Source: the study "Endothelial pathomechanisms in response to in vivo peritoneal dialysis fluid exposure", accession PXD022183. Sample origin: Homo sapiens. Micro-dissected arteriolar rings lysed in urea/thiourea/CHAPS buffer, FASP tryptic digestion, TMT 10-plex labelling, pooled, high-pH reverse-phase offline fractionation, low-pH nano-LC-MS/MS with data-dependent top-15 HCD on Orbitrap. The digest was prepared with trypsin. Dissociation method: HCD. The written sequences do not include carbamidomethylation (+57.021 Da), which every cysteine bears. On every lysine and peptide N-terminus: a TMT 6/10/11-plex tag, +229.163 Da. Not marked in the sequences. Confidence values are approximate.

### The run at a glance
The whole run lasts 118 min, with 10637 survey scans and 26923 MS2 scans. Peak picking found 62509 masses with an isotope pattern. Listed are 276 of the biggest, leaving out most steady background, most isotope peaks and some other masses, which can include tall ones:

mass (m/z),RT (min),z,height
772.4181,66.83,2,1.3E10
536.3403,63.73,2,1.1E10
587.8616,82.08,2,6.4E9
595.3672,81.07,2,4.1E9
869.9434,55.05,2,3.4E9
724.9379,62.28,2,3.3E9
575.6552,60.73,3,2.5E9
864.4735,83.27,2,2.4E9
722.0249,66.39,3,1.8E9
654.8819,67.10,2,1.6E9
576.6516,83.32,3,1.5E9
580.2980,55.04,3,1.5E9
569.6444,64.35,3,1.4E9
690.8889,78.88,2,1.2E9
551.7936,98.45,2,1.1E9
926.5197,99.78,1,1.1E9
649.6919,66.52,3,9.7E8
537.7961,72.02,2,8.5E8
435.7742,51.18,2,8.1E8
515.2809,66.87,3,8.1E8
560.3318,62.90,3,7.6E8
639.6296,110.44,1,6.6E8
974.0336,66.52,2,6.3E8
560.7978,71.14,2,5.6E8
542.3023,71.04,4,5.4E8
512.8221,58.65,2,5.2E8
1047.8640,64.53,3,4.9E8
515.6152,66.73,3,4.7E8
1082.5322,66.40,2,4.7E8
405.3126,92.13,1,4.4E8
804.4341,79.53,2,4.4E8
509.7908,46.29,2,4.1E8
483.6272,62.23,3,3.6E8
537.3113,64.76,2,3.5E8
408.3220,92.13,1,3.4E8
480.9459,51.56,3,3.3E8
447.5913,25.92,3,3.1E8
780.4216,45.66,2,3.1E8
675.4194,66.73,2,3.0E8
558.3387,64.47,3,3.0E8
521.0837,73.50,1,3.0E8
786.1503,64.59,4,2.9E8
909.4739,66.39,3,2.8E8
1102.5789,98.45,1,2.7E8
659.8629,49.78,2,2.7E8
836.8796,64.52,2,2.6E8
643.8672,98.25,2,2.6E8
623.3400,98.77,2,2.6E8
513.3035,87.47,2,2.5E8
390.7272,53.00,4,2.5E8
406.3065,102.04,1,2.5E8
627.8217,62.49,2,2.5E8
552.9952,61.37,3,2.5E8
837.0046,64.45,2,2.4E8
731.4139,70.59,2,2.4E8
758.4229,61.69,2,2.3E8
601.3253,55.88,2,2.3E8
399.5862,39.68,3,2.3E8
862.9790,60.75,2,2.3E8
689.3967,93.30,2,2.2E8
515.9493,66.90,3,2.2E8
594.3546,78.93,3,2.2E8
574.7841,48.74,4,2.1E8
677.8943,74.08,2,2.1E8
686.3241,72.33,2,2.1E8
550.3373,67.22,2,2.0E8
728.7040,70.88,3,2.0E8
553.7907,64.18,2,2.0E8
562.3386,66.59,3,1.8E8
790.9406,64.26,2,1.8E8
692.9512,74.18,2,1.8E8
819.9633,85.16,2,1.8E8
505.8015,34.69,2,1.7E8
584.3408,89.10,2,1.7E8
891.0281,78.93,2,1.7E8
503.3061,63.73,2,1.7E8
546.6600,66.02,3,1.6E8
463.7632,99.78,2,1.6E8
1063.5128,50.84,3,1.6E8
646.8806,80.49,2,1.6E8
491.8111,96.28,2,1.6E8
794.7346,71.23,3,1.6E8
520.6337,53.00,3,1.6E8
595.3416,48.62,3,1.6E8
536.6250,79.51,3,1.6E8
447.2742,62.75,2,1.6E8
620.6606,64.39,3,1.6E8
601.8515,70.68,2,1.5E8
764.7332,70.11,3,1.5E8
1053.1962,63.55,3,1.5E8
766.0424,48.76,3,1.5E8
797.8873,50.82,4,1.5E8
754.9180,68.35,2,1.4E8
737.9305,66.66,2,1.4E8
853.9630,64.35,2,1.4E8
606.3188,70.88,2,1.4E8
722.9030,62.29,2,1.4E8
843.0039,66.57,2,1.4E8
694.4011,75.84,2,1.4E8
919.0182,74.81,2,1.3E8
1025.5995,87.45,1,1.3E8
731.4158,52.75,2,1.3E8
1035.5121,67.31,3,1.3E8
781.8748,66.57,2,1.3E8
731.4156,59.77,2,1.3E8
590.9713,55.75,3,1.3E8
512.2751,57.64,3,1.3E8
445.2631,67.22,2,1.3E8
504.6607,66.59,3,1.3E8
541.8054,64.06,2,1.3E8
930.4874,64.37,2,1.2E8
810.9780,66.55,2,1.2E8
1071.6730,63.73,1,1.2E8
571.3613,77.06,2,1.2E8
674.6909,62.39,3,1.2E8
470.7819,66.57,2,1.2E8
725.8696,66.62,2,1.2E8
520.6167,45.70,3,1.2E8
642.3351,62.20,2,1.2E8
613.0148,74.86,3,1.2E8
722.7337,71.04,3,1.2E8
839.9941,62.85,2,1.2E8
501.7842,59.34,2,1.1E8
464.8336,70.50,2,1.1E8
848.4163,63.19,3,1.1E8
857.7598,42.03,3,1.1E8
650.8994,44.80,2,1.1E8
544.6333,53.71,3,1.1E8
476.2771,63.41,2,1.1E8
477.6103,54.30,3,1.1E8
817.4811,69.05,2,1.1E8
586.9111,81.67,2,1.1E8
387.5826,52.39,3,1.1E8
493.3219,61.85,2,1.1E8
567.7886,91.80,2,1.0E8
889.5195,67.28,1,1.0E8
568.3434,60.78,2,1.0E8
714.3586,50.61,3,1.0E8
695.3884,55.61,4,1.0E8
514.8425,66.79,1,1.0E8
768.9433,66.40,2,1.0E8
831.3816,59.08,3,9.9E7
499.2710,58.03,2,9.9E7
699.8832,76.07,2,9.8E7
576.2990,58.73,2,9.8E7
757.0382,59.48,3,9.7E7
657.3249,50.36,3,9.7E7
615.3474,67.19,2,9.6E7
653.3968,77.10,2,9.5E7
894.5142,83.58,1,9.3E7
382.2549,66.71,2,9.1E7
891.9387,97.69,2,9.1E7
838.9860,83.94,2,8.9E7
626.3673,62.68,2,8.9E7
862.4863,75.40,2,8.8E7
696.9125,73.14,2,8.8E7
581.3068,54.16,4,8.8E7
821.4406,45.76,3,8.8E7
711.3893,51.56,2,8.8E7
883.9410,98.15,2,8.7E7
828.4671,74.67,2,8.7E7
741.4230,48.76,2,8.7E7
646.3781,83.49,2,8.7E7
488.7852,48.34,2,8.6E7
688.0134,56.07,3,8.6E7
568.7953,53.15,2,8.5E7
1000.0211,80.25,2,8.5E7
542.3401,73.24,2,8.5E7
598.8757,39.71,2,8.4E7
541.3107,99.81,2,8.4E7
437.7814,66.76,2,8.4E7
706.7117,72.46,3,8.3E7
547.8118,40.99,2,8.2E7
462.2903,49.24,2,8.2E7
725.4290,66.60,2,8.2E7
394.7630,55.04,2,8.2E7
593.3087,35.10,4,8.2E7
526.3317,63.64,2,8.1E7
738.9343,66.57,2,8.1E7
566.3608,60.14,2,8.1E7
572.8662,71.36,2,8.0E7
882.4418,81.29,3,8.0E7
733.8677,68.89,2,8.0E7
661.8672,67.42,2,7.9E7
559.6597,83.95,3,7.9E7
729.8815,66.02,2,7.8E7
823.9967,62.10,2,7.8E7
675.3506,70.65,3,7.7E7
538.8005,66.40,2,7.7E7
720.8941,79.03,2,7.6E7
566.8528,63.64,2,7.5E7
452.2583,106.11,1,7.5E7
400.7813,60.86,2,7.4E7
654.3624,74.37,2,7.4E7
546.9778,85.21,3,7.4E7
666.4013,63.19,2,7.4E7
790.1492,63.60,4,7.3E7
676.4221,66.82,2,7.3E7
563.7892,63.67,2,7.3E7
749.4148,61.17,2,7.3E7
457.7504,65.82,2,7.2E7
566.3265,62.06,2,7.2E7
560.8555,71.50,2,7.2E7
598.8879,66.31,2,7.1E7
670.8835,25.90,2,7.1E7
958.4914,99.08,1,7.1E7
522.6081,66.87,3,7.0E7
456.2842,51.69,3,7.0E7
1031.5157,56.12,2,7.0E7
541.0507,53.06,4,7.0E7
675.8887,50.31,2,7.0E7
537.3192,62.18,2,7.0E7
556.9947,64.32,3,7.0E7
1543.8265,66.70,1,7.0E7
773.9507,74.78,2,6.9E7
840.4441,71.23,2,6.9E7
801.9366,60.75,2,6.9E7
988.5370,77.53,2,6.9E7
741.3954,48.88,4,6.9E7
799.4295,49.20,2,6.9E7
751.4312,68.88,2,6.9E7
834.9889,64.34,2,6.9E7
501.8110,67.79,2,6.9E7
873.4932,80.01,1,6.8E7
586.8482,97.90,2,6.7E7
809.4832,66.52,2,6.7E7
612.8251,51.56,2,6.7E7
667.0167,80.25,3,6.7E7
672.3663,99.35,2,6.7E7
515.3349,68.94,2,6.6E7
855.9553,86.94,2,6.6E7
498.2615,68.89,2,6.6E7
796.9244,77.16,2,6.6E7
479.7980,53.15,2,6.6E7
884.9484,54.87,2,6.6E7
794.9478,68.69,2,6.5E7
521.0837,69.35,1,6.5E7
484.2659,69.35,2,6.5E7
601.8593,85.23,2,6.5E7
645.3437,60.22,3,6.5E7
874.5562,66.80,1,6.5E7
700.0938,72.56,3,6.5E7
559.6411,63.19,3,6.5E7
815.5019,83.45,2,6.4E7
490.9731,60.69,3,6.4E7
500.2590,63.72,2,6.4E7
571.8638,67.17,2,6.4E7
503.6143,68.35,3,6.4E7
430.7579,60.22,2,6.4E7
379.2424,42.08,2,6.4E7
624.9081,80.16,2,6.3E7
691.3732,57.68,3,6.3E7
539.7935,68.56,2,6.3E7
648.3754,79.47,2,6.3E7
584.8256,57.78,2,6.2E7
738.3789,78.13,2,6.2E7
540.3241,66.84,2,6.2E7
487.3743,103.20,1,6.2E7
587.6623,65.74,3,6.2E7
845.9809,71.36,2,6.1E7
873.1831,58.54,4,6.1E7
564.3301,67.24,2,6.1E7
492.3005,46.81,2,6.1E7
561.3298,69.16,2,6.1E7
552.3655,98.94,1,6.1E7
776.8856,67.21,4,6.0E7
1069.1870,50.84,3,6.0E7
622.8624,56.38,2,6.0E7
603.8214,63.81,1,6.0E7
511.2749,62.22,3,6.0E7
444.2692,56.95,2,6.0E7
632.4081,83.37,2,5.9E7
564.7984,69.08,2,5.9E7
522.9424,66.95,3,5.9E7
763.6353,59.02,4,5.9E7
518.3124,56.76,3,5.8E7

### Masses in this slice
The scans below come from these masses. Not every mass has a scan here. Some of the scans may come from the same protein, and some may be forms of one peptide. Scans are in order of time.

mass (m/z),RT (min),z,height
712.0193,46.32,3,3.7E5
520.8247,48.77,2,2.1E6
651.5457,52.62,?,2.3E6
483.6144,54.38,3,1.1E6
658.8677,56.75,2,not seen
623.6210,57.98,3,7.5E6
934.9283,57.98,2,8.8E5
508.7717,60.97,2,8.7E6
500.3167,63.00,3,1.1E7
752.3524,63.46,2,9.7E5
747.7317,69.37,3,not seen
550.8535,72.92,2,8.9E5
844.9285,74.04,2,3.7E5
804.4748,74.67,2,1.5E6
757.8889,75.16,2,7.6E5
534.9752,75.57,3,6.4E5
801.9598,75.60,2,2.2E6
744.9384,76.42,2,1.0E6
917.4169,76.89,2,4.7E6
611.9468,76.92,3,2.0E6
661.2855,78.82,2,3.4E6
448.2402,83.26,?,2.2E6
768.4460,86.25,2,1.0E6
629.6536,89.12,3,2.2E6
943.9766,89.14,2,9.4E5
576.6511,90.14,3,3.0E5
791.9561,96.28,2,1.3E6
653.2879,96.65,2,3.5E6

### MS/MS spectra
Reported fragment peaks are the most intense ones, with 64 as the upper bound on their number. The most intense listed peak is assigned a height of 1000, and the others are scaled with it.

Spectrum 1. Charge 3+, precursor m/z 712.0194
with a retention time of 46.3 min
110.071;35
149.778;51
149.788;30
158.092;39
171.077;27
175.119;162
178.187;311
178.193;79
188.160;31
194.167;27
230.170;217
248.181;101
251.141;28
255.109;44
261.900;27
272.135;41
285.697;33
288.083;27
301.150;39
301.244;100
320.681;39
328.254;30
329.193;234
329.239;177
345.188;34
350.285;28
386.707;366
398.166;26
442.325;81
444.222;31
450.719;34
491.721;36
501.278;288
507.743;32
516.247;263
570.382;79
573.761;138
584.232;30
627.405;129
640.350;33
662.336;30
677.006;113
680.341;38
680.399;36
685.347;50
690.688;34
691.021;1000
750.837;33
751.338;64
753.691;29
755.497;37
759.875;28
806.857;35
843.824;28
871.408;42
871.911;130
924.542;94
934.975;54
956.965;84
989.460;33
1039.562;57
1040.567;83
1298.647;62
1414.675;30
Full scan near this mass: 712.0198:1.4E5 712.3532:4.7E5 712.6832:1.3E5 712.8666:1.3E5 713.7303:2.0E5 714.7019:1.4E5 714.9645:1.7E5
Possible peptides:
* VLQGM[Oxidation]VDDGSDDRPAGTR 0.99
What each peak is: 386.707 is y(7)^2+ | 501.278 is y(5) | 516.247 is y(10)^2+ | 329.193 is y(6)^2+ | 230.170 is tag ion | 329.239 is b(1) | 175.119 is y(1) | 573.761 is y(11)^2+ | 627.405 is b(4) | 301.244 is a(1) | 924.542 is b(7)-64 | 442.325 is b(2) | 570.382 is b(3) | 1298.647 is b(11)-64 | 1039.562 is b(8)-64 | 320.681 is y(6)-17^2+ | 158.092 is y(1)-17 | 690.688 is prec-64^3+ | 640.350 is y(6)-17 | 444.222 is y(8)^2+ | 251.141 is y(5)^2+ | 288.083 is int(DDG)

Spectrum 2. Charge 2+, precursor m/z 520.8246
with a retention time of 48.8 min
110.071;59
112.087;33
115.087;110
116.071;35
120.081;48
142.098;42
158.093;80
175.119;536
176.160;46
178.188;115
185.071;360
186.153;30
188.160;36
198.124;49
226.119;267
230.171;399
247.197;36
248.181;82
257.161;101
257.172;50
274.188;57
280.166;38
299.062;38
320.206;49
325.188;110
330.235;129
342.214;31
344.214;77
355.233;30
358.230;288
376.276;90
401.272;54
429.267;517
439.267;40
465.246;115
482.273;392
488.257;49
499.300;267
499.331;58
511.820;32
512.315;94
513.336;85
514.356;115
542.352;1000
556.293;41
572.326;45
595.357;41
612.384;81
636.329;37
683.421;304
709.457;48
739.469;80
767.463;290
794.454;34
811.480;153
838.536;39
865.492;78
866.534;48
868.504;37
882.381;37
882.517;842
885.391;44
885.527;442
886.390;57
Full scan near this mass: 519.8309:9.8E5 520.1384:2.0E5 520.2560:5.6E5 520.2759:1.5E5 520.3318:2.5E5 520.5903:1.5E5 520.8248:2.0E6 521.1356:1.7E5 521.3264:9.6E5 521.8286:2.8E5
Possible peptides:
* QALPQVR 0.95
What each peak is: 542.352 is b(3) | 175.119 is y(1) | 429.267 is b(2) | 230.171 is tag ion | 482.273 is y(4)-17 | 683.421 is y(6) | 767.463 is b(5) | 358.230 is b(1) | 226.119 is int(PQ) | 499.300 is y(4) | 330.235 is a(1) | 514.356 is a(3) | 325.188 is int(PQV) | 257.161 is y(2)-17 | 512.315 is prec-17^2+ | 612.384 is y(5) | 739.469 is a(5) | 158.093 is y(1)-17 | 274.188 is y(2) | 401.272 is a(2) | 198.124 is int(PQ-28) | 866.534 is b(6) | 595.357 is y(5)-17 | 838.536 is a(6) | 112.087 is imm(R-17) | 511.820 is prec-18^2+ | 342.214 is y(6)^2+

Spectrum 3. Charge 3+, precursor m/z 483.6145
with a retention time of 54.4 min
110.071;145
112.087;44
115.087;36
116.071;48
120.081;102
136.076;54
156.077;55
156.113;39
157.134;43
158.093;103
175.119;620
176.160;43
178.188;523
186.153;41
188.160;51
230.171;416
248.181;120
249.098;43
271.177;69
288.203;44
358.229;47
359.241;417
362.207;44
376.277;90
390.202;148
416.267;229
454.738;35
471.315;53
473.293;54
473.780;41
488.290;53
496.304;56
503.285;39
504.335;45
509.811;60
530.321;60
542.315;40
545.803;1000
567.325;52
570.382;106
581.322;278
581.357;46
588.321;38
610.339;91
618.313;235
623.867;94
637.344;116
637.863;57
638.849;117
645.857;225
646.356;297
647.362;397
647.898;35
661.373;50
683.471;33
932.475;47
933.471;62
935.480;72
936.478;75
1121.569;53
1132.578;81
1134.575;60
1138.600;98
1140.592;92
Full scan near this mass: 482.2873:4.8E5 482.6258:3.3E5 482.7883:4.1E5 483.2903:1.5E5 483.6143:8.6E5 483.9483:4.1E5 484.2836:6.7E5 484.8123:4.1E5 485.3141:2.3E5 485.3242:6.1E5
Possible peptides:
* CLDKDALR 0.99
What each peak is: 545.803 is b(5)^2+ | 175.119 is y(1) | 359.241 is y(3) | 230.171 is tag ion | 581.322 is b(6)^2+ | 618.313 is b(3) | 416.267 is y(5)^2+ | 390.202 is b(1) | 158.093 is y(1)-17 | 271.177 is y(2)-17 | 530.321 is y(7)^2+ | 637.863 is b(7)^2+ | 473.293 is int(DK) | 488.290 is b(4)^2+ | 112.087 is imm(R-17) | 288.203 is y(2) | 362.207 is a(1) | 473.780 is y(6)^2+ | 503.285 is b(2) | 588.321 is int(DKD)

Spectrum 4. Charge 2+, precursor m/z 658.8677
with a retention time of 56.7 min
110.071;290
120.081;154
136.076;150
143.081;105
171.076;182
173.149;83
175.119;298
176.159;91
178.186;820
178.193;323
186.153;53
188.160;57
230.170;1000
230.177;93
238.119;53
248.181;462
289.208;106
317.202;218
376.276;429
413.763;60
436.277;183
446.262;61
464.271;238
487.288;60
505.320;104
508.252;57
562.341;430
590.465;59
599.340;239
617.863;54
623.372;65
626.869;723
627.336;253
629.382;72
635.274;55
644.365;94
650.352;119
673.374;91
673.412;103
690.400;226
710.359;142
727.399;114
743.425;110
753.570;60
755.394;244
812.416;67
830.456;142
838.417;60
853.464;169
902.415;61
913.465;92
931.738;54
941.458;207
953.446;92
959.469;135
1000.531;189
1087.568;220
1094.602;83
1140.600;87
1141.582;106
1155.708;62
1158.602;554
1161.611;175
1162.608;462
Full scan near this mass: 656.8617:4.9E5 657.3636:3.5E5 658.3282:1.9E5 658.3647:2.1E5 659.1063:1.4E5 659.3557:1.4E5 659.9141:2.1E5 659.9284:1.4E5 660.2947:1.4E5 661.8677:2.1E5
Possible peptides:
* SFYQGEK 0.99
What each peak is: 230.170 is tag ion | 562.341 is y(3) | 376.276 is y(1) | 627.336 is b(3) | 755.394 is b(4) | 599.340 is a(3) | 464.271 is b(2) | 690.400 is y(4) | 317.202 is b(1) | 941.458 is b(6) | 1000.531 is y(6) | 436.277 is a(2) | 853.464 is y(5) | 120.081 is imm(F) | 136.076 is imm(Y) | 650.352 is prec-17^2+ | 727.399 is a(4) | 289.208 is a(1) | 505.320 is y(2) | 913.465 is a(6) | 673.374 is y(4)-17 | 812.416 is b(5) | 446.262 is b(2)-18

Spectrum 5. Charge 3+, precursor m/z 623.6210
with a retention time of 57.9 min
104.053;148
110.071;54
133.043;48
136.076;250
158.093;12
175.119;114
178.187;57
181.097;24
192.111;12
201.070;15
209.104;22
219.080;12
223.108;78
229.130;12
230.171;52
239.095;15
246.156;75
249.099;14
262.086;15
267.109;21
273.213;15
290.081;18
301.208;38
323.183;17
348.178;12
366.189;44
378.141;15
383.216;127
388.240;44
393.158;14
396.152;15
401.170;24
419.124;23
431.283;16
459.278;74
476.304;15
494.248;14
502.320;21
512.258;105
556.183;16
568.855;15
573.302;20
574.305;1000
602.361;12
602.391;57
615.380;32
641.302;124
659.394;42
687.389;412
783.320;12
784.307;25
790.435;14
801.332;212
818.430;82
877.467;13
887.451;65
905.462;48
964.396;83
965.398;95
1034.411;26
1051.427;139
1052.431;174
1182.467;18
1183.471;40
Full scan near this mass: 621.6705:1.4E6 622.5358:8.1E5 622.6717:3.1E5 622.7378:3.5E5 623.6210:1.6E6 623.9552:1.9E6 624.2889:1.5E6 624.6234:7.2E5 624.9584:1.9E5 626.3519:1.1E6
Possible peptides:
* ASADLMSYCEEHAR 0.99
What each peak is: 574.305 is b(4) | 687.389 is b(5) | 136.076 is imm(Y) | 801.332 is y(6) | 1052.431 is y(8) 13C | 104.053 is imm(M) | 1051.427 is y(8) | 383.216 is y(3) | 641.302 is y(5) | 175.119 is y(1) | 512.258 is y(4) | 965.398 is y(7) 13C | 964.396 is y(7) | 818.430 is b(6) | 246.156 is y(2) | 459.278 is b(3) | 887.451 is b(7)-18 | 110.071 is imm(H) | 230.171 is tag ion | 905.462 is b(7) | 133.043 is imm(C(cam)) | 366.189 is y(3)-17 | 388.240 is b(2) | 659.394 is a(5) | 301.208 is b(1) | 1034.411 is y(8)-17 | 784.307 is y(6)-17 | 401.170 is y(6)^2+ | 419.124 is int(CEE) | 209.104 is int(HA) | 267.109 is int(EH) | 290.081 is int(CE) | 1182.467 is y(9) | 431.283 is a(3) | 556.183 is int(CEEH) | 201.070 is int(MS-18) | 262.086 is int(CE-28) | 273.213 is a(1) | 396.152 is int(EEH) | 378.141 is int(EEH-18) | 249.099 is int(EH-18) | 790.435 is a(6) | 494.248 is y(4)-18 | 877.467 is a(7) | 783.320 is y(6)-18 | 158.093 is y(1)-17 | 192.111 is y(3)^2+ | 229.130 is y(2)-17 | 219.080 is int(MS)

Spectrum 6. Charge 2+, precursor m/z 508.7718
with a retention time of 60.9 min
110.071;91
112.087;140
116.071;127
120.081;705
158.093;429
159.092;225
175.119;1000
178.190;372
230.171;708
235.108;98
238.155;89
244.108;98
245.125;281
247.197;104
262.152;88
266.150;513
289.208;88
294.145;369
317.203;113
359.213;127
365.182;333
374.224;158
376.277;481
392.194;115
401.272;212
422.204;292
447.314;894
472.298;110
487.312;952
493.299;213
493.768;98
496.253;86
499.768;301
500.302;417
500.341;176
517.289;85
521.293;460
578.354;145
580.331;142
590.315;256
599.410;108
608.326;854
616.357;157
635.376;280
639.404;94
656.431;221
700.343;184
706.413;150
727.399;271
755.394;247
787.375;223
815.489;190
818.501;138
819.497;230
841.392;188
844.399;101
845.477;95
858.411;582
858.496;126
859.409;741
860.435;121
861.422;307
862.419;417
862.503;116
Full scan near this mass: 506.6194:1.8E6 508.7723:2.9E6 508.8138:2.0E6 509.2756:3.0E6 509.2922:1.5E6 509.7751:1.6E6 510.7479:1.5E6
Possible peptides:
* SGFSFSR 0.99
What each peak is: 175.119 is y(1) | 608.326 is b(4) | 230.171 is tag ion | 120.081 is imm(F) | 521.293 is b(3) | 158.093 is y(1)-17 | 499.768 is prec-18^2+ | 245.125 is y(2)-17 | 727.399 is a(5) | 590.315 is b(4)-18 | 755.394 is b(5) | 493.299 is a(3) | 700.343 is y(6) | 374.224 is b(2) | 580.331 is a(4) | 112.087 is imm(R-17) | 392.194 is y(3)-17 | 317.203 is b(1) | 289.208 is a(1) | 262.152 is y(2) | 496.253 is y(4)

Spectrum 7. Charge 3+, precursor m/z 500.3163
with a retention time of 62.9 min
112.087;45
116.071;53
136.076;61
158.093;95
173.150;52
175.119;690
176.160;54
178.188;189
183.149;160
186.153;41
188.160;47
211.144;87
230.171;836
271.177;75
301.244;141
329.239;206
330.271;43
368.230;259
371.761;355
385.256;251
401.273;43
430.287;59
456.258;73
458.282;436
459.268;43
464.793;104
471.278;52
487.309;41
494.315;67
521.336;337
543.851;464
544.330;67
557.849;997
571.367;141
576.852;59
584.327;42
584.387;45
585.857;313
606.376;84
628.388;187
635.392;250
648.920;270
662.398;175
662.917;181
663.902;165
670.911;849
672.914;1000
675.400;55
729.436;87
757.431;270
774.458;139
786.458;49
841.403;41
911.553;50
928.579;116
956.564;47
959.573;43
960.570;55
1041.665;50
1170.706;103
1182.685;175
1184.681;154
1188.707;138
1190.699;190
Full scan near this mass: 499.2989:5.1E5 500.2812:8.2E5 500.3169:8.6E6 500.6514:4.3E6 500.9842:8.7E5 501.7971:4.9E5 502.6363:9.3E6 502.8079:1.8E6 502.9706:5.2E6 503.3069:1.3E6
Possible peptides:
* VELGEKPLR 0.99
What each peak is: 557.849 is b(6)^2+ | 230.171 is tag ion | 175.119 is y(1) | 458.282 is b(2) | 371.761 is y(4)^2+ | 521.336 is y(7)^2+ | 585.857 is y(8)^2+ | 757.431 is b(5) | 368.230 is y(3)-17 | 385.256 is y(3) | 329.239 is b(1) | 628.388 is b(4) | 662.917 is b(8)^2+ | 183.149 is int(PL-28) | 571.367 is b(3) | 301.244 is a(1) | 928.579 is y(6) | 464.793 is y(6)^2+ | 1170.706 is y(8) | 158.093 is y(1)-17 | 211.144 is int(PL) | 729.436 is a(5) | 606.376 is b(7)^2+ | 271.177 is y(2)-17 | 494.315 is prec-18^3+ | 544.330 is int(GEK) | 430.287 is a(2) | 576.852 is y(8)-18^2+ | 911.553 is y(6)-17 | 1041.665 is y(7) | 112.087 is imm(R-17) | 487.309 is int(EK)

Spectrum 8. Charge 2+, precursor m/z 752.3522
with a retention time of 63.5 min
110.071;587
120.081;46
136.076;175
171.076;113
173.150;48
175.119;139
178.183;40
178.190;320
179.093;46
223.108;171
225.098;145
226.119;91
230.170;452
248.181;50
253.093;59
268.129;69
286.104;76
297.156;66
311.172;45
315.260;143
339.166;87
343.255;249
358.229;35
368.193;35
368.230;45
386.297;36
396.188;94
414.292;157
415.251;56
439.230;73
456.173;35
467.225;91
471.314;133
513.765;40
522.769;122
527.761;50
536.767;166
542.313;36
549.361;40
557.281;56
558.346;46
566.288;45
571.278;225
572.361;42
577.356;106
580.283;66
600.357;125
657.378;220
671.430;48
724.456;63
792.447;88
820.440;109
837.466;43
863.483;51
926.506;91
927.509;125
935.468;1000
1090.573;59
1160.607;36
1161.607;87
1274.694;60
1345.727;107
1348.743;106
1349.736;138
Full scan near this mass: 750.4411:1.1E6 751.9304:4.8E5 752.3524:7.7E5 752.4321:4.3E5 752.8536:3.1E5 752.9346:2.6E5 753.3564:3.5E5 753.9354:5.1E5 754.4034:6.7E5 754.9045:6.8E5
Possible peptides:
* LQEGYDHSYY 0.99
What each peak is: 935.468 is b(6) | 110.071 is imm(H) | 230.170 is tag ion | 343.255 is b(1) | 571.278 is b(8)-18^2+ | 657.378 is b(4) | 136.076 is imm(Y) | 536.767 is b(7)^2+ | 225.098 is int(HS) | 315.260 is a(1) | 471.314 is b(2) | 600.357 is b(3) | 820.440 is b(5) | 792.447 is a(5) | 580.283 is b(8)^2+ | 253.093 is int(DH) | 527.761 is b(7)-18^2+ | 572.361 is a(3)

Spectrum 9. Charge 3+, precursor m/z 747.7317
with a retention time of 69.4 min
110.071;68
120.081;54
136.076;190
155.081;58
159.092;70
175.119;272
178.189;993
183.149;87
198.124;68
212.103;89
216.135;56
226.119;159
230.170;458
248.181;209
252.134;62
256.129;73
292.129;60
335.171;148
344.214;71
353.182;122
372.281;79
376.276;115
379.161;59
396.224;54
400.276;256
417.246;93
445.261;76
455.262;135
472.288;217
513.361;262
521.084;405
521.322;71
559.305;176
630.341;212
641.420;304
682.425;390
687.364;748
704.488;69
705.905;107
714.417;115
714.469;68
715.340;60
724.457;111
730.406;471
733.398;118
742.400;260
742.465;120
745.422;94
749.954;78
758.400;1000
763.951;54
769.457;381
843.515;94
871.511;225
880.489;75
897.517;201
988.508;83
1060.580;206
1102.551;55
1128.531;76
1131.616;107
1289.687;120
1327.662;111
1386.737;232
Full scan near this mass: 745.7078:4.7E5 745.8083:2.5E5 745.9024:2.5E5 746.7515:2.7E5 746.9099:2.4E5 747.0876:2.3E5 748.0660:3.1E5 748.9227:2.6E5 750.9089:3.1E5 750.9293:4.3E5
Possible peptides:
* NTNAGAPPGTAYQSPLPLSR 0.99
What each peak is: 758.400 is b(6) | 687.364 is b(5) | 730.406 is a(6) | 230.170 is tag ion | 682.425 is y(6) | 769.457 is y(7) | 175.119 is y(1) | 742.400 is y(14)^2+ | 1386.737 is y(13) | 472.288 is y(4) | 630.341 is b(4) | 1060.580 is y(9) | 897.517 is y(8) | 136.076 is imm(Y) | 559.305 is b(3) | 226.119 is int(GAP) | 455.262 is y(4)-17 | 353.182 is int(PPGT) | 1289.687 is y(12) | 733.398 is y(14)-18^2+ | 1131.616 is y(10) | 445.261 is b(2) | 880.489 is y(8)-17 | 256.129 is int(PGT) | 344.214 is b(1) | 252.134 is int(PPG) | 292.129 is int(YQ) | 379.161 is int(YQS) | 155.081 is int(PG)

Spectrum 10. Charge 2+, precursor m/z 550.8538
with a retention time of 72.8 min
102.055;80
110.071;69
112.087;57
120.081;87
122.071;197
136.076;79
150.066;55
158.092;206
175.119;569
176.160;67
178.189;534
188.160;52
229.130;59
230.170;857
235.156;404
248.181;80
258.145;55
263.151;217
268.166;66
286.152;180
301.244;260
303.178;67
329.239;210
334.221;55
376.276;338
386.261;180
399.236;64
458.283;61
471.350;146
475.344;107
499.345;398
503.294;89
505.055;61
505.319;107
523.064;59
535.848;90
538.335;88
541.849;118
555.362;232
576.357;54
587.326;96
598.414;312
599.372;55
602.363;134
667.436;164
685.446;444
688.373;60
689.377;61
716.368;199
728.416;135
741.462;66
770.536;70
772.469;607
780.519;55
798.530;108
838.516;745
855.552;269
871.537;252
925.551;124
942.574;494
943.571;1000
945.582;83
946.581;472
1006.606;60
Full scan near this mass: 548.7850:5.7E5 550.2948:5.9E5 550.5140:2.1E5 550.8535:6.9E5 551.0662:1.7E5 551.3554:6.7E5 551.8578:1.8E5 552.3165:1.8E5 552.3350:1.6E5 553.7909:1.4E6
Possible peptides:
* VGIVSLGAR 0.99
What each peak is: 230.170 is tag ion | 772.469 is y(8) | 175.119 is y(1) | 685.446 is b(5) | 499.345 is b(3) | 598.414 is b(4) | 855.552 is b(7) | 301.244 is a(1) | 329.239 is b(1) | 158.092 is y(1)-17 | 286.152 is y(3)-17 | 386.261 is b(2) | 667.436 is b(5)-18 | 471.350 is a(3) | 602.363 is y(6) | 541.849 is prec-18^2+ | 798.530 is b(6) | 503.294 is y(5) | 770.536 is a(6) | 303.178 is y(3) | 399.236 is y(4)-17 | 229.130 is y(2)-17 | 112.087 is imm(R-17) | 258.145 is int(SLG) | 780.519 is b(6)-18

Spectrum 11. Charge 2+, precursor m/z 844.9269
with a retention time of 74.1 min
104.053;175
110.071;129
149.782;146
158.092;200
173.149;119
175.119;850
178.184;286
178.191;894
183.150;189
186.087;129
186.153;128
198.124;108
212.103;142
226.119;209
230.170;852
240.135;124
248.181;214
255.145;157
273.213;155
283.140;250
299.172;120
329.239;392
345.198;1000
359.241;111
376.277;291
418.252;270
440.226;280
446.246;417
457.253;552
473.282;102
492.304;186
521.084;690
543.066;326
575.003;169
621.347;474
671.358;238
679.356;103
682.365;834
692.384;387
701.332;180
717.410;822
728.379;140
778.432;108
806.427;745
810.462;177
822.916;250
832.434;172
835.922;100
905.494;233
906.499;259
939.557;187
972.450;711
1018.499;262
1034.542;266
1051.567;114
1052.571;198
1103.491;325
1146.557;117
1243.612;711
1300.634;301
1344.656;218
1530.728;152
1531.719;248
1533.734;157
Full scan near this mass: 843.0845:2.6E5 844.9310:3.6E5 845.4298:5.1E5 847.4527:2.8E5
Possible peptides:
* DTPQGEDMLNAIR 0.99
What each peak is: 345.198 is b(1) | 230.170 is tag ion | 175.119 is y(1) | 717.410 is y(6) | 1243.612 is y(11) | 972.450 is b(7) | 446.246 is b(2) | 1103.491 is b(8) | 418.252 is a(2) | 1018.499 is y(9) | 283.140 is int(PQG) | 671.358 is b(4) | 1344.656 is y(12) | 158.092 is y(1)-17 | 104.053 is imm(M) | 832.434 is y(7) | 728.379 is b(5) | 299.172 is int(LNA) | 1146.557 is y(10) | 359.241 is y(3) | 473.282 is y(4) | 835.922 is prec-18^2+

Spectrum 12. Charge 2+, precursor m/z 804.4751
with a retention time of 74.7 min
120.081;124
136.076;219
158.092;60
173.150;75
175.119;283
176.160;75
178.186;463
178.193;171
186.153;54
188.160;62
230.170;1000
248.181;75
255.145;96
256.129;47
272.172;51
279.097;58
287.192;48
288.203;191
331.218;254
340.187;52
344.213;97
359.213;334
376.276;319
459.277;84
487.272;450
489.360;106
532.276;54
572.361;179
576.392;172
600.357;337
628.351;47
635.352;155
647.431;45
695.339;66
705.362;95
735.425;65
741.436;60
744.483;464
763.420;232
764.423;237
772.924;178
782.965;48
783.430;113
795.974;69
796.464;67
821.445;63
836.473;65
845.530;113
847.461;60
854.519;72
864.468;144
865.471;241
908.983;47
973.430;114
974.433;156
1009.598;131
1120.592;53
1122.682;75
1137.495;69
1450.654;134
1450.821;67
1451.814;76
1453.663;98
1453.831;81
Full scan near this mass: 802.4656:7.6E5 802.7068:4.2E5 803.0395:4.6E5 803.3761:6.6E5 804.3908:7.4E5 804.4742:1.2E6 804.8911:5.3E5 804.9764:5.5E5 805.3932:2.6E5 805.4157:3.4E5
Possible peptides:
* EQLYTPASLK 0.99
What each peak is: 230.170 is tag ion | 744.483 is y(5) | 487.272 is b(2) | 600.357 is b(3) | 359.213 is b(1) | 376.276 is y(1) | 331.218 is a(1) | 763.420 is b(4) | 136.076 is imm(Y) | 572.361 is a(3) | 576.392 is y(3) | 864.468 is b(5) | 845.530 is y(6) | 489.360 is y(2) | 459.277 is a(2) | 836.473 is a(5) | 735.425 is a(4) | 256.129 is int(PAS) | 647.431 is y(4)

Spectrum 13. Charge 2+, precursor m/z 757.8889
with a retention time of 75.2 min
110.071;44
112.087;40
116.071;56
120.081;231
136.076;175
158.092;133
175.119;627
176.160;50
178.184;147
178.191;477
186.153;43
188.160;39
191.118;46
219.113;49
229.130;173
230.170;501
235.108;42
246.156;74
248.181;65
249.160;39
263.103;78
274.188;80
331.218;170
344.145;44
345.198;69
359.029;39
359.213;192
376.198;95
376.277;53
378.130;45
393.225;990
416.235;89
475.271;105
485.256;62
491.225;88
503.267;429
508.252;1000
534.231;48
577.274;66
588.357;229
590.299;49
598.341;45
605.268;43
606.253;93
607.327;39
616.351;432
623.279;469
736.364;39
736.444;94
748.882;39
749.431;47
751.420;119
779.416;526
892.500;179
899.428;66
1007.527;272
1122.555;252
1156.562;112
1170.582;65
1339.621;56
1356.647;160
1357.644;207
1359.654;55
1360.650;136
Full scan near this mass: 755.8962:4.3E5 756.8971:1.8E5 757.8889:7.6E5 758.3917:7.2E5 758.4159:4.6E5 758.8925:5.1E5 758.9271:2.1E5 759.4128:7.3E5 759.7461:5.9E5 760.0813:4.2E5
Possible peptides:
* EGSIYLN[Deamidated]DFAR 0.99
What each peak is: 508.252 is y(4) | 393.225 is y(3) | 175.119 is y(1) | 779.416 is b(5) | 230.170 is tag ion | 623.279 is y(5) | 616.351 is b(4) | 503.267 is b(3) | 1007.527 is b(7) | 1122.555 is b(8) | 120.081 is imm(F) | 588.357 is a(4) | 359.213 is b(1) | 892.500 is b(6) | 136.076 is imm(Y) | 229.130 is y(2)-17 | 331.218 is a(1) | 158.092 is y(1)-17 | 751.420 is a(5) | 1156.562 is y(10) | 475.271 is a(3) | 376.198 is y(3)-17 | 606.253 is y(5)-17 | 416.235 is b(2) | 491.225 is y(4)-17 | 263.103 is int(DF) | 246.156 is y(2) | 899.428 is y(7) | 485.256 is b(3)-18 | 219.113 is int(FA) | 191.118 is int(FA-28) | 598.341 is b(4)-18 | 378.130 is int(N[Deamidated]DF) | 344.145 is int(LN[Deamidated]D) | 605.268 is y(5)-18 | 235.108 is int(DF-28) | 112.087 is imm(R-17) | 736.364 is y(6) | 748.882 is prec-18^2+

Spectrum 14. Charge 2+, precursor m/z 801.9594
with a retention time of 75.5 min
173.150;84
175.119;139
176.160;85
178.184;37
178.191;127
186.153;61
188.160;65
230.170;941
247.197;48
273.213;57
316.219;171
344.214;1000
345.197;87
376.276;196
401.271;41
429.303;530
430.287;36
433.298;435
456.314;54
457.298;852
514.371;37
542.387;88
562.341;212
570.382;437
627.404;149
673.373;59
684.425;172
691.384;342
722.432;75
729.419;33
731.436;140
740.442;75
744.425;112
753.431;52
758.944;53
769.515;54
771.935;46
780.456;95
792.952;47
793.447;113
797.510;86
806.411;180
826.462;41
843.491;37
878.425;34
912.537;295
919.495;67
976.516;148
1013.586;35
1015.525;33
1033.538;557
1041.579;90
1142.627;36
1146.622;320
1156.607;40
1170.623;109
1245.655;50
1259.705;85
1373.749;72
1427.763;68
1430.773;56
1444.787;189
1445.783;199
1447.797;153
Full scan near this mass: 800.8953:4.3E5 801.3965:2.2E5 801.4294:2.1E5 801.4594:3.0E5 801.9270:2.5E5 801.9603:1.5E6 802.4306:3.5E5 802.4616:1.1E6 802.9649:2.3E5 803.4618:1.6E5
Possible peptides:
* NIIGGLDEEGK 0.99
What each peak is: 344.214 is b(1) | 230.170 is tag ion | 457.298 is b(2) | 1033.538 is y(8) | 429.303 is a(2) | 570.382 is b(3) | 433.298 is y(2) | 691.384 is y(4) | 1146.622 is y(9) | 912.537 is b(7) | 562.341 is y(3) | 376.276 is y(1) | 806.411 is y(5) | 684.425 is b(5) | 316.219 is a(1) | 627.404 is b(4) | 976.516 is y(7) | 793.447 is prec-17^2+ | 1170.623 is b(9) | 1041.579 is b(8) | 542.387 is a(3) | 797.510 is b(6) | 1259.705 is y(10) | 919.495 is y(6) | 673.373 is y(4)-18 | 769.515 is a(6) | 792.952 is prec-18^2+ | 1142.627 is a(9) | 1013.586 is a(8) | 1015.525 is y(8)-18

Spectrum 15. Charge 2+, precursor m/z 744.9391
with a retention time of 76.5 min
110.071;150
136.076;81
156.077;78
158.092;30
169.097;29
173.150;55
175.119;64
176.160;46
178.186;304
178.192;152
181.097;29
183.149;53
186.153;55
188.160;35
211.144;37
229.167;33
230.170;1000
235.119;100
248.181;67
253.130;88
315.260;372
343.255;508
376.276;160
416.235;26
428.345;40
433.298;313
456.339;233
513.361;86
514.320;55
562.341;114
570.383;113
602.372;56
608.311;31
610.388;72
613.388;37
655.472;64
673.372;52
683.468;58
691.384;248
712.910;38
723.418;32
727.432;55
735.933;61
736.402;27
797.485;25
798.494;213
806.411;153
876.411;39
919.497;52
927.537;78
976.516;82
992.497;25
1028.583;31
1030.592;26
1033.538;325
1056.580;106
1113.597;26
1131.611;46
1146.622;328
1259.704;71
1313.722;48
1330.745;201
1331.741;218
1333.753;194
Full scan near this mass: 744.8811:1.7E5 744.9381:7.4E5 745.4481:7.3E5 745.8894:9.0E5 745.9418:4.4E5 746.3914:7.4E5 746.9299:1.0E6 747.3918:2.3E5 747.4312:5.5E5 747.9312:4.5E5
Relative to scan 14, this peptide measures about 114.04 Da lighter. The peaks in common include that scan's y(2), y(3), y(4), y(5), y(6), y(7), y(8) and y(9). Moved by the same mass: that scan's b(2) to 343.255 (b(1) here), b(3) to 456.339 (b(2) here), b(4) to 513.361 (b(3) here), b(5) to 570.383 (b(4) here), b(6) to 683.468 (b(5) here).
Possible peptides:
* IIGGLDEEGK 0.99
What each peak is: 230.170 is tag ion | 343.255 is b(1) | 315.260 is a(1) | 1146.622 is y(9) | 1033.538 is y(8) | 433.298 is y(2) | 691.384 is y(4) | 456.339 is b(2) | 798.494 is b(6) | 376.276 is y(1) | 806.411 is y(5) | 562.341 is y(3) | 570.383 is b(4) | 1056.580 is b(8) | 513.361 is b(3) | 976.516 is y(7) | 927.537 is b(7) | 655.472 is a(5) | 735.933 is prec-18^2+ | 683.468 is b(5) | 673.372 is y(4)-18 | 919.497 is y(6) | 428.345 is a(2) | 1028.583 is a(8) | 1113.597 is b(9)

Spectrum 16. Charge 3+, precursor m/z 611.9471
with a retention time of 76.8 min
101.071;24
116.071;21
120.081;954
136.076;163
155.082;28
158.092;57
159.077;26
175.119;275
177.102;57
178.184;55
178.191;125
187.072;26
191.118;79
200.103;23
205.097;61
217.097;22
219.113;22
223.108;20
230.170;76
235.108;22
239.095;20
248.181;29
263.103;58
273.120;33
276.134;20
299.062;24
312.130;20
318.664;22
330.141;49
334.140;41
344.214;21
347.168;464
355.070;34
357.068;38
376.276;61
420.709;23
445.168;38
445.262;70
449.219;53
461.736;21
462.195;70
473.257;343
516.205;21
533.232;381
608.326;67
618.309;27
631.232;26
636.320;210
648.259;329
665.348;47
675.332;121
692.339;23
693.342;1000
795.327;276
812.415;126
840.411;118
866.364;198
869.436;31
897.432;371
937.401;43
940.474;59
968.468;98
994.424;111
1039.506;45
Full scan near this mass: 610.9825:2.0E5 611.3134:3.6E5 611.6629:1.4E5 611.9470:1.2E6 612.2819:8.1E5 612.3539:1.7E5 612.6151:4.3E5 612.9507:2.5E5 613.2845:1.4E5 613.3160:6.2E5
Possible peptides:
* GGEYGFGAAFDADGDR 0.99
What each peak is: 693.342 is b(5) | 120.081 is imm(F) | 347.168 is y(3) | 533.232 is y(5) | 897.432 is b(7) | 473.257 is b(3) | 648.259 is y(6) | 795.327 is y(7) | 175.119 is y(1) | 636.320 is b(4) | 866.364 is y(8) | 136.076 is imm(Y) | 812.415 is a(6) | 675.332 is b(5)-18 | 840.411 is b(6) | 994.424 is y(10) | 968.468 is b(8) | 191.118 is int(AF-28) | 230.170 is tag ion | 462.195 is y(4) | 445.262 is a(3) | 608.326 is a(4) | 205.097 is int(GF) | 940.474 is a(8) | 263.103 is int(FD) | 177.102 is int(GF-28) | 158.092 is y(1)-17 | 330.141 is y(3)-17 | 665.348 is a(5) | 1039.506 is b(9) | 937.401 is y(9) | 334.140 is int(AFD) | 445.168 is y(4)-17 | 273.120 is y(2)-17 | 869.436 is a(7) | 618.309 is b(4)-18 | 187.072 is int(GE) | 631.232 is y(6)-17 | 159.077 is int(GE-28) | 200.103 is int(GAA) | 235.108 is int(FD-28) | 219.113 is int(AF) | 516.205 is y(5)-17 | 344.214 is b(2) | 276.134 is int(FGA)

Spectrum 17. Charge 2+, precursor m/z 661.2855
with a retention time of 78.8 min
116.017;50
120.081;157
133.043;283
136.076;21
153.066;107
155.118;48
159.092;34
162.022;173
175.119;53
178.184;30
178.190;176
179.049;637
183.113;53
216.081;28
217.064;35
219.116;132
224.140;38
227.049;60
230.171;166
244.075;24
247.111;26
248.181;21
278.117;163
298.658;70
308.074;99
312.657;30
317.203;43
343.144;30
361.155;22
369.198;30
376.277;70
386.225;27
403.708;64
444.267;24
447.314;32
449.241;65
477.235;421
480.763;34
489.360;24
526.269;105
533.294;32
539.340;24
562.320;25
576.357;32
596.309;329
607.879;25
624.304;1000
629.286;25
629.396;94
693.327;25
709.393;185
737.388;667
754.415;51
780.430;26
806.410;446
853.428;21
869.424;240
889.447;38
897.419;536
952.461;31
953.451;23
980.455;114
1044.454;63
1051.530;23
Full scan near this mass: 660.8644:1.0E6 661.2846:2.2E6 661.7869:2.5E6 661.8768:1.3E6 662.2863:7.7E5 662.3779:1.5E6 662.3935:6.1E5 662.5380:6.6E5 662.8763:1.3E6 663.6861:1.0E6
Possible peptides:
* SCFLCM[Oxidation]VC 0.99
What each peak is: 624.304 is b(3) | 737.388 is b(4) | 179.049 is y(1) | 897.419 is b(5) | 477.235 is b(2) | 596.309 is a(3) | 133.043 is imm(C(cam)) | 869.424 is a(5) | 709.393 is a(4) | 230.171 is tag ion | 278.117 is y(2) | 120.081 is imm(F) | 219.116 is int(M[Oxidation]V-28) | 980.455 is b(6)-64 | 308.074 is int(CM[Oxidation]) | 449.241 is a(2) | 1044.454 is b(6) | 317.203 is b(1) | 247.111 is int(M[Oxidation]V) | 629.286 is prec-64^2+ | 361.155 is y(3)-64

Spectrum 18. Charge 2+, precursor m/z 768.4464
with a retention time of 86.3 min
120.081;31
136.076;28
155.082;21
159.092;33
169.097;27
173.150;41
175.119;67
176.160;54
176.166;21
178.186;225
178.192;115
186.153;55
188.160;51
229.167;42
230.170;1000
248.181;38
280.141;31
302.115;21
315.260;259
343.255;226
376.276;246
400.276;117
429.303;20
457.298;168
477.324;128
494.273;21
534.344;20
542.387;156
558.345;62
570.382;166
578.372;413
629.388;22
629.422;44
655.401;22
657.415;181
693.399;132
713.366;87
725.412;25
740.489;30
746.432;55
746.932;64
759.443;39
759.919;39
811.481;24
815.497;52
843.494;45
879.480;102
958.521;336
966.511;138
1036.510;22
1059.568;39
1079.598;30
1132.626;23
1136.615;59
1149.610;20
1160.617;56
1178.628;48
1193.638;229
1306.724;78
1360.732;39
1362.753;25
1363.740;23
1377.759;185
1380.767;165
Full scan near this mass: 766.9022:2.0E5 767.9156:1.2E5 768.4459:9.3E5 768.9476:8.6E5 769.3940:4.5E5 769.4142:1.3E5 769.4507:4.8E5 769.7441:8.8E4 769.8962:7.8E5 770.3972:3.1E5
Possible peptides:
* IGGLSWDTTK 0.99
What each peak is: 230.170 is tag ion | 578.372 is y(3) | 958.521 is b(7) | 315.260 is a(1) | 376.276 is y(1) | 1193.638 is y(9) | 343.255 is b(1) | 657.415 is b(5) | 457.298 is b(3) | 570.382 is b(4) | 542.387 is a(4) | 966.511 is y(6) | 693.399 is y(4) | 477.324 is y(2) | 400.276 is b(2) | 879.480 is y(5) | 1136.615 is y(8) | 1160.617 is b(9) | 815.497 is a(6) | 843.494 is b(6) | 629.422 is a(5) | 759.443 is prec-18^2+ | 1059.568 is b(8) | 159.092 is imm(W) | 1079.598 is y(7) | 1132.626 is a(9) | 302.115 is int(WD) | 429.303 is a(3)

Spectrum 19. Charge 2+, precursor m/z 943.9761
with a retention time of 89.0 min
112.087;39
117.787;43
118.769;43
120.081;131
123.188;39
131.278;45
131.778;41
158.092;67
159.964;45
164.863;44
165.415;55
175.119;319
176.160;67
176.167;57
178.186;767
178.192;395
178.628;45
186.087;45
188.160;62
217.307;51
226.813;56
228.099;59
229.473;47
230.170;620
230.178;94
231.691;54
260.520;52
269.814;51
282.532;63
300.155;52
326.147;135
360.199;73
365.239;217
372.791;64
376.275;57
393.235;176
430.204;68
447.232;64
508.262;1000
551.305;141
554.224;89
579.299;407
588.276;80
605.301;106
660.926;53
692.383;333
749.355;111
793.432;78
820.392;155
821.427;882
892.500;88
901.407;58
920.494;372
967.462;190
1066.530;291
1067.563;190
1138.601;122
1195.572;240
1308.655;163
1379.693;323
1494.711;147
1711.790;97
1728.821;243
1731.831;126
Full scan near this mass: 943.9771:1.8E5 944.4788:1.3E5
Possible peptides:
* YDALEVFAGSGTSGQR 0.99
What each peak is: 508.262 is b(2) | 821.427 is b(5) | 230.170 is tag ion | 579.299 is b(3) | 920.494 is b(6) | 692.383 is b(4) | 1379.693 is y(14) | 175.119 is y(1) | 1066.530 is y(11) | 1195.572 is y(12) | 365.239 is a(1) | 967.462 is y(10) | 1067.563 is b(7) | 393.235 is b(1) | 1308.655 is y(13) | 820.392 is y(9) | 1494.711 is y(15) | 551.305 is a(3) | 120.081 is imm(F) | 1138.601 is b(8) | 749.355 is y(8) | 605.301 is y(6) | 892.500 is a(6) | 588.276 is y(6)-17 | 793.432 is a(5) | 360.199 is y(3) | 430.204 is y(4)-17 | 158.092 is y(1)-17 | 447.232 is y(4) | 300.155 is int(DAL) | 186.087 is int(GQ) | 112.087 is imm(R-17)

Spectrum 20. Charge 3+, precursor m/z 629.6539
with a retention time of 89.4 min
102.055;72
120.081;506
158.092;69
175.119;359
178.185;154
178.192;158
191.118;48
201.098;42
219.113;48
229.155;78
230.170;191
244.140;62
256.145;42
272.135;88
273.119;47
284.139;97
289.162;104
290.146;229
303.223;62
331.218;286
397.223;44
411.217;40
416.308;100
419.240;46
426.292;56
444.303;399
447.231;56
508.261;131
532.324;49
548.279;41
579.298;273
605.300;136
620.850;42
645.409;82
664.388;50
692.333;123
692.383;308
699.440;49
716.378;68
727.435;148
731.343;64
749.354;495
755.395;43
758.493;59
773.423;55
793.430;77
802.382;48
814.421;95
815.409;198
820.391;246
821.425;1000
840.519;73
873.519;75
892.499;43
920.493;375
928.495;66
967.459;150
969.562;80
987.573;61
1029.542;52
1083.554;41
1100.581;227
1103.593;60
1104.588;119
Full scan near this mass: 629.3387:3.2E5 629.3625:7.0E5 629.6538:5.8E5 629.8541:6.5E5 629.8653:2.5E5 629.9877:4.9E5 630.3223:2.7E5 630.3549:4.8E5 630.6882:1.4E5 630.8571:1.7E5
Same neutral mass as scan 19, at another charge and at about the same time. Shared peaks include scan 19's b(5), b(6), y(1), y(4), y(6), y(8), y(9) and y(10).
Possible peptides:
* YDALEVFAGSGTSGQR 0.99
What each peak is: 821.425 is b(5) | 120.081 is imm(F) | 749.354 is y(8) | 920.493 is b(6) | 175.119 is y(1) | 692.383 is b(4) | 579.298 is b(3) | 820.391 is y(9) | 230.170 is tag ion | 967.459 is y(10) | 605.300 is y(6) | 508.261 is b(2) | 692.333 is y(7) | 793.430 is a(5) | 102.055 is imm(E) | 158.092 is y(1)-17 | 731.343 is y(8)-18 | 447.231 is y(4) | 664.388 is a(4) | 191.118 is int(FA-28) | 219.113 is int(FA) | 802.382 is y(9)-18 | 273.119 is int(SGQ) | 892.499 is a(6) | 548.279 is y(5)

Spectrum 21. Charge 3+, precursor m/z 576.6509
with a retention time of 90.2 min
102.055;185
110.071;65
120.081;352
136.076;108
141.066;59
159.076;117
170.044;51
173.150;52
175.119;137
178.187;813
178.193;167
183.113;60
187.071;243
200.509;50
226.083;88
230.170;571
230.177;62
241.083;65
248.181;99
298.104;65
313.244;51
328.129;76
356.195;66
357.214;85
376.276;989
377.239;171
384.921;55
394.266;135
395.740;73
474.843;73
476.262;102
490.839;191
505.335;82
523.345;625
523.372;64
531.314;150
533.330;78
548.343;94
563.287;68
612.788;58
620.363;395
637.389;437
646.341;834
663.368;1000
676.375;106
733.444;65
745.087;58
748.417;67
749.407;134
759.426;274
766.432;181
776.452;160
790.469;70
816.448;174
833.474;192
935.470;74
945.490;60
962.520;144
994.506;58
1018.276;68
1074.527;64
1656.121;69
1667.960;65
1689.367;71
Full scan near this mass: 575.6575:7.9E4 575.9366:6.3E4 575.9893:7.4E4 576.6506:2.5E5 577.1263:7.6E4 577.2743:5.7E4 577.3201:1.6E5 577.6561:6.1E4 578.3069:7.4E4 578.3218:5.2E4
Possible peptides: unknown

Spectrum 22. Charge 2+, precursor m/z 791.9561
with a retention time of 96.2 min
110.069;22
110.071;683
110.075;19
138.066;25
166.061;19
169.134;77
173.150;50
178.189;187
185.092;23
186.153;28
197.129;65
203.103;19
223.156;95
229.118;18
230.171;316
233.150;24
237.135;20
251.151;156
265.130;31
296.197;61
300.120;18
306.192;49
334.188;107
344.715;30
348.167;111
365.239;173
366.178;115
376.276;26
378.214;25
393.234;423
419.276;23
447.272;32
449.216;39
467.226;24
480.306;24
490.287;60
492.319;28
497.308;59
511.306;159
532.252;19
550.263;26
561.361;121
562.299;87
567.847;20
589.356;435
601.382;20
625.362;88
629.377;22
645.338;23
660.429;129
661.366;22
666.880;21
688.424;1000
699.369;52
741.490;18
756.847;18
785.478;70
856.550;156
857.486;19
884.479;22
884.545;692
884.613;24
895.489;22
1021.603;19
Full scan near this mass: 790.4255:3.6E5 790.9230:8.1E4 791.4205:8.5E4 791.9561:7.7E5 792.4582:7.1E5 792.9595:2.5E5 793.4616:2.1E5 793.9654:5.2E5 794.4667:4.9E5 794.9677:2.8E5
Possible peptides:
* YPVVPVHLDTTI 0.99
What each peak is: 688.424 is b(4) | 884.545 is b(6) | 110.071 is imm(H) | 589.356 is b(3) | 393.234 is b(1) | 230.171 is tag ion | 365.239 is a(1) | 511.306 is b(7)^2+ | 856.550 is a(6) | 251.151 is int(HL) | 660.429 is a(4) | 561.361 is a(3) | 366.178 is int(HLD) | 334.188 is int(PVH) | 223.156 is int(HL-28) | 625.362 is b(9)^2+ | 562.299 is int(PVHLD) | 169.134 is int(PV-28) | 785.478 is b(5) | 197.129 is int(PV) | 296.197 is int(PVV) | 490.287 is b(2) | 699.369 is y(6) | 447.272 is int(PVHL) | 492.319 is int(PVVPV) | 467.226 is int(HLDT) | 233.150 is y(2) | 185.092 is int(TT-18) | 629.377 is int(PVVPVH) | 895.489 is y(8) | 666.880 is b(10)-18^2+ | 567.847 is b(8)^2+ | 237.135 is int(VH) | 203.103 is int(TT) | 1021.603 is b(7) | 229.118 is int(LD)

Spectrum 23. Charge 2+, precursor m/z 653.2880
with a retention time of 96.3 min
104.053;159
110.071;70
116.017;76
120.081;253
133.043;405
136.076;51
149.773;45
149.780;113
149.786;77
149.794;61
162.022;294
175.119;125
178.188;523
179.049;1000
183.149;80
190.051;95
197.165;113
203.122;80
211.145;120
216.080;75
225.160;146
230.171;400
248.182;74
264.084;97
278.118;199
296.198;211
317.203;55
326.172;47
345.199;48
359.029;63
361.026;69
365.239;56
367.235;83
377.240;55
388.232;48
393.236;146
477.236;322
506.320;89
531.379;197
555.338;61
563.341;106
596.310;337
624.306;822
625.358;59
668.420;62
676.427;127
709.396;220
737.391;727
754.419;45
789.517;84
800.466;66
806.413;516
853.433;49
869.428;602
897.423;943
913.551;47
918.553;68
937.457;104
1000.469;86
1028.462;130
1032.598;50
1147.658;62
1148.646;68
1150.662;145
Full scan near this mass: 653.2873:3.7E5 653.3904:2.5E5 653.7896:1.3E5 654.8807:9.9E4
Relative to scan 17, the neutral mass is about 15.99 Da lighter. The peaks in common include scan 17's b(1), b(2), b(3), b(4), b(5), y(1) and y(2). Moved by the same mass: scan 17's b(6) to 1028.462.
Possible peptides:
* SCFLCMVC 0.99
What each peak is: 179.049 is y(1) | 897.423 is b(5) | 624.306 is b(3) | 737.391 is b(4) | 869.428 is a(5) | 133.043 is imm(C(cam)) | 230.171 is tag ion | 596.310 is a(3) | 477.236 is b(2) | 120.081 is imm(F) | 709.396 is a(4) | 278.118 is y(2) | 104.053 is imm(M) | 1028.462 is b(6) | 1000.469 is a(6) | 317.203 is b(1)

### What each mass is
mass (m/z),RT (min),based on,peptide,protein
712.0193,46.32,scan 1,VLQGM[Oxidation]VDDGSDDRPAGTR,PDLIM3 (or a close relative)
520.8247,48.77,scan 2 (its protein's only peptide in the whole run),QALPQVR,CPNE1 (rests on one peptide)
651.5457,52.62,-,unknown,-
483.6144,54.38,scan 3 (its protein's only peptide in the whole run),CLDKDALR,PGRMC2 (rests on one peptide)
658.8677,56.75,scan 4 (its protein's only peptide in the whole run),SFYQGEK,LCLAT1 (rests on one peptide)
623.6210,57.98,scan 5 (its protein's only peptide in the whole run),ASADLMSYCEEHAR,GNG12 (rests on one peptide)
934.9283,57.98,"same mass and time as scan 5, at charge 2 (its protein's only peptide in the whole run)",ASADLMSYCEEHAR,GNG12 (rests on one peptide)
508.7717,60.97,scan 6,SGFSFSR,STAB1
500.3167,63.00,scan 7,VELGEKPLR,ESYT1
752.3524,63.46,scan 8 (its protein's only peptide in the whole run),LQEGYDHSYY,ESD (rests on one peptide)
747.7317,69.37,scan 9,NTNAGAPPGTAYQSPLPLSR,OGDH
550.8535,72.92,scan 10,VGIVSLGAR,STAB1
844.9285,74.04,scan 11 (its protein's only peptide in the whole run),DTPQGEDMLNAIR,MTSS1 (rests on one peptide)
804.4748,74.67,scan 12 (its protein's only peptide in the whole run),EQLYTPASLK,CD200 (rests on one peptide)
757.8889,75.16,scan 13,EGSIYLN[Deamidated]DFAR,STAB1
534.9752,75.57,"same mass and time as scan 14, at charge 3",NIIGGLDEEGK,PSMB1
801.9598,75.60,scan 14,NIIGGLDEEGK,PSMB1
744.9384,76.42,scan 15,IIGGLDEEGK,PSMB1
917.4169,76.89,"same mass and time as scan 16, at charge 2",GGEYGFGAAFDADGDR,PGM5
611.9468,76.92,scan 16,GGEYGFGAAFDADGDR,PGM5
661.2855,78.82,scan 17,SCFLCM[Oxidation]VC,CSRP1
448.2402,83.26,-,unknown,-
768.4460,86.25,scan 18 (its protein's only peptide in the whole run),IGGLSWDTTK,HNRNPD (rests on one peptide)
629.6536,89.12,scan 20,YDALEVFAGSGTSGQR,PCOLCE
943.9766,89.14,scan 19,YDALEVFAGSGTSGQR,PCOLCE
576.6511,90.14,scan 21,unknown,-
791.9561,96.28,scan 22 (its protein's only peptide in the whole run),YPVVPVHLDTTI,RNASE3 (rests on one peptide)
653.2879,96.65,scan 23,SCFLCMVC,CSRP1

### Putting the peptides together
- Scans 6, 10 and 13: 3 peptides of Stabilin-1 (STAB1, Q9NY15). These scans cover residues 1299-1305, 1678-1688 and 2280-2288 of its 2570 residues.
- Scans 14 and 15: 2 peptides of Proteasome subunit beta type-1 (PSMB1, P20618). These scans cover residues 136-146 of its 241 residues.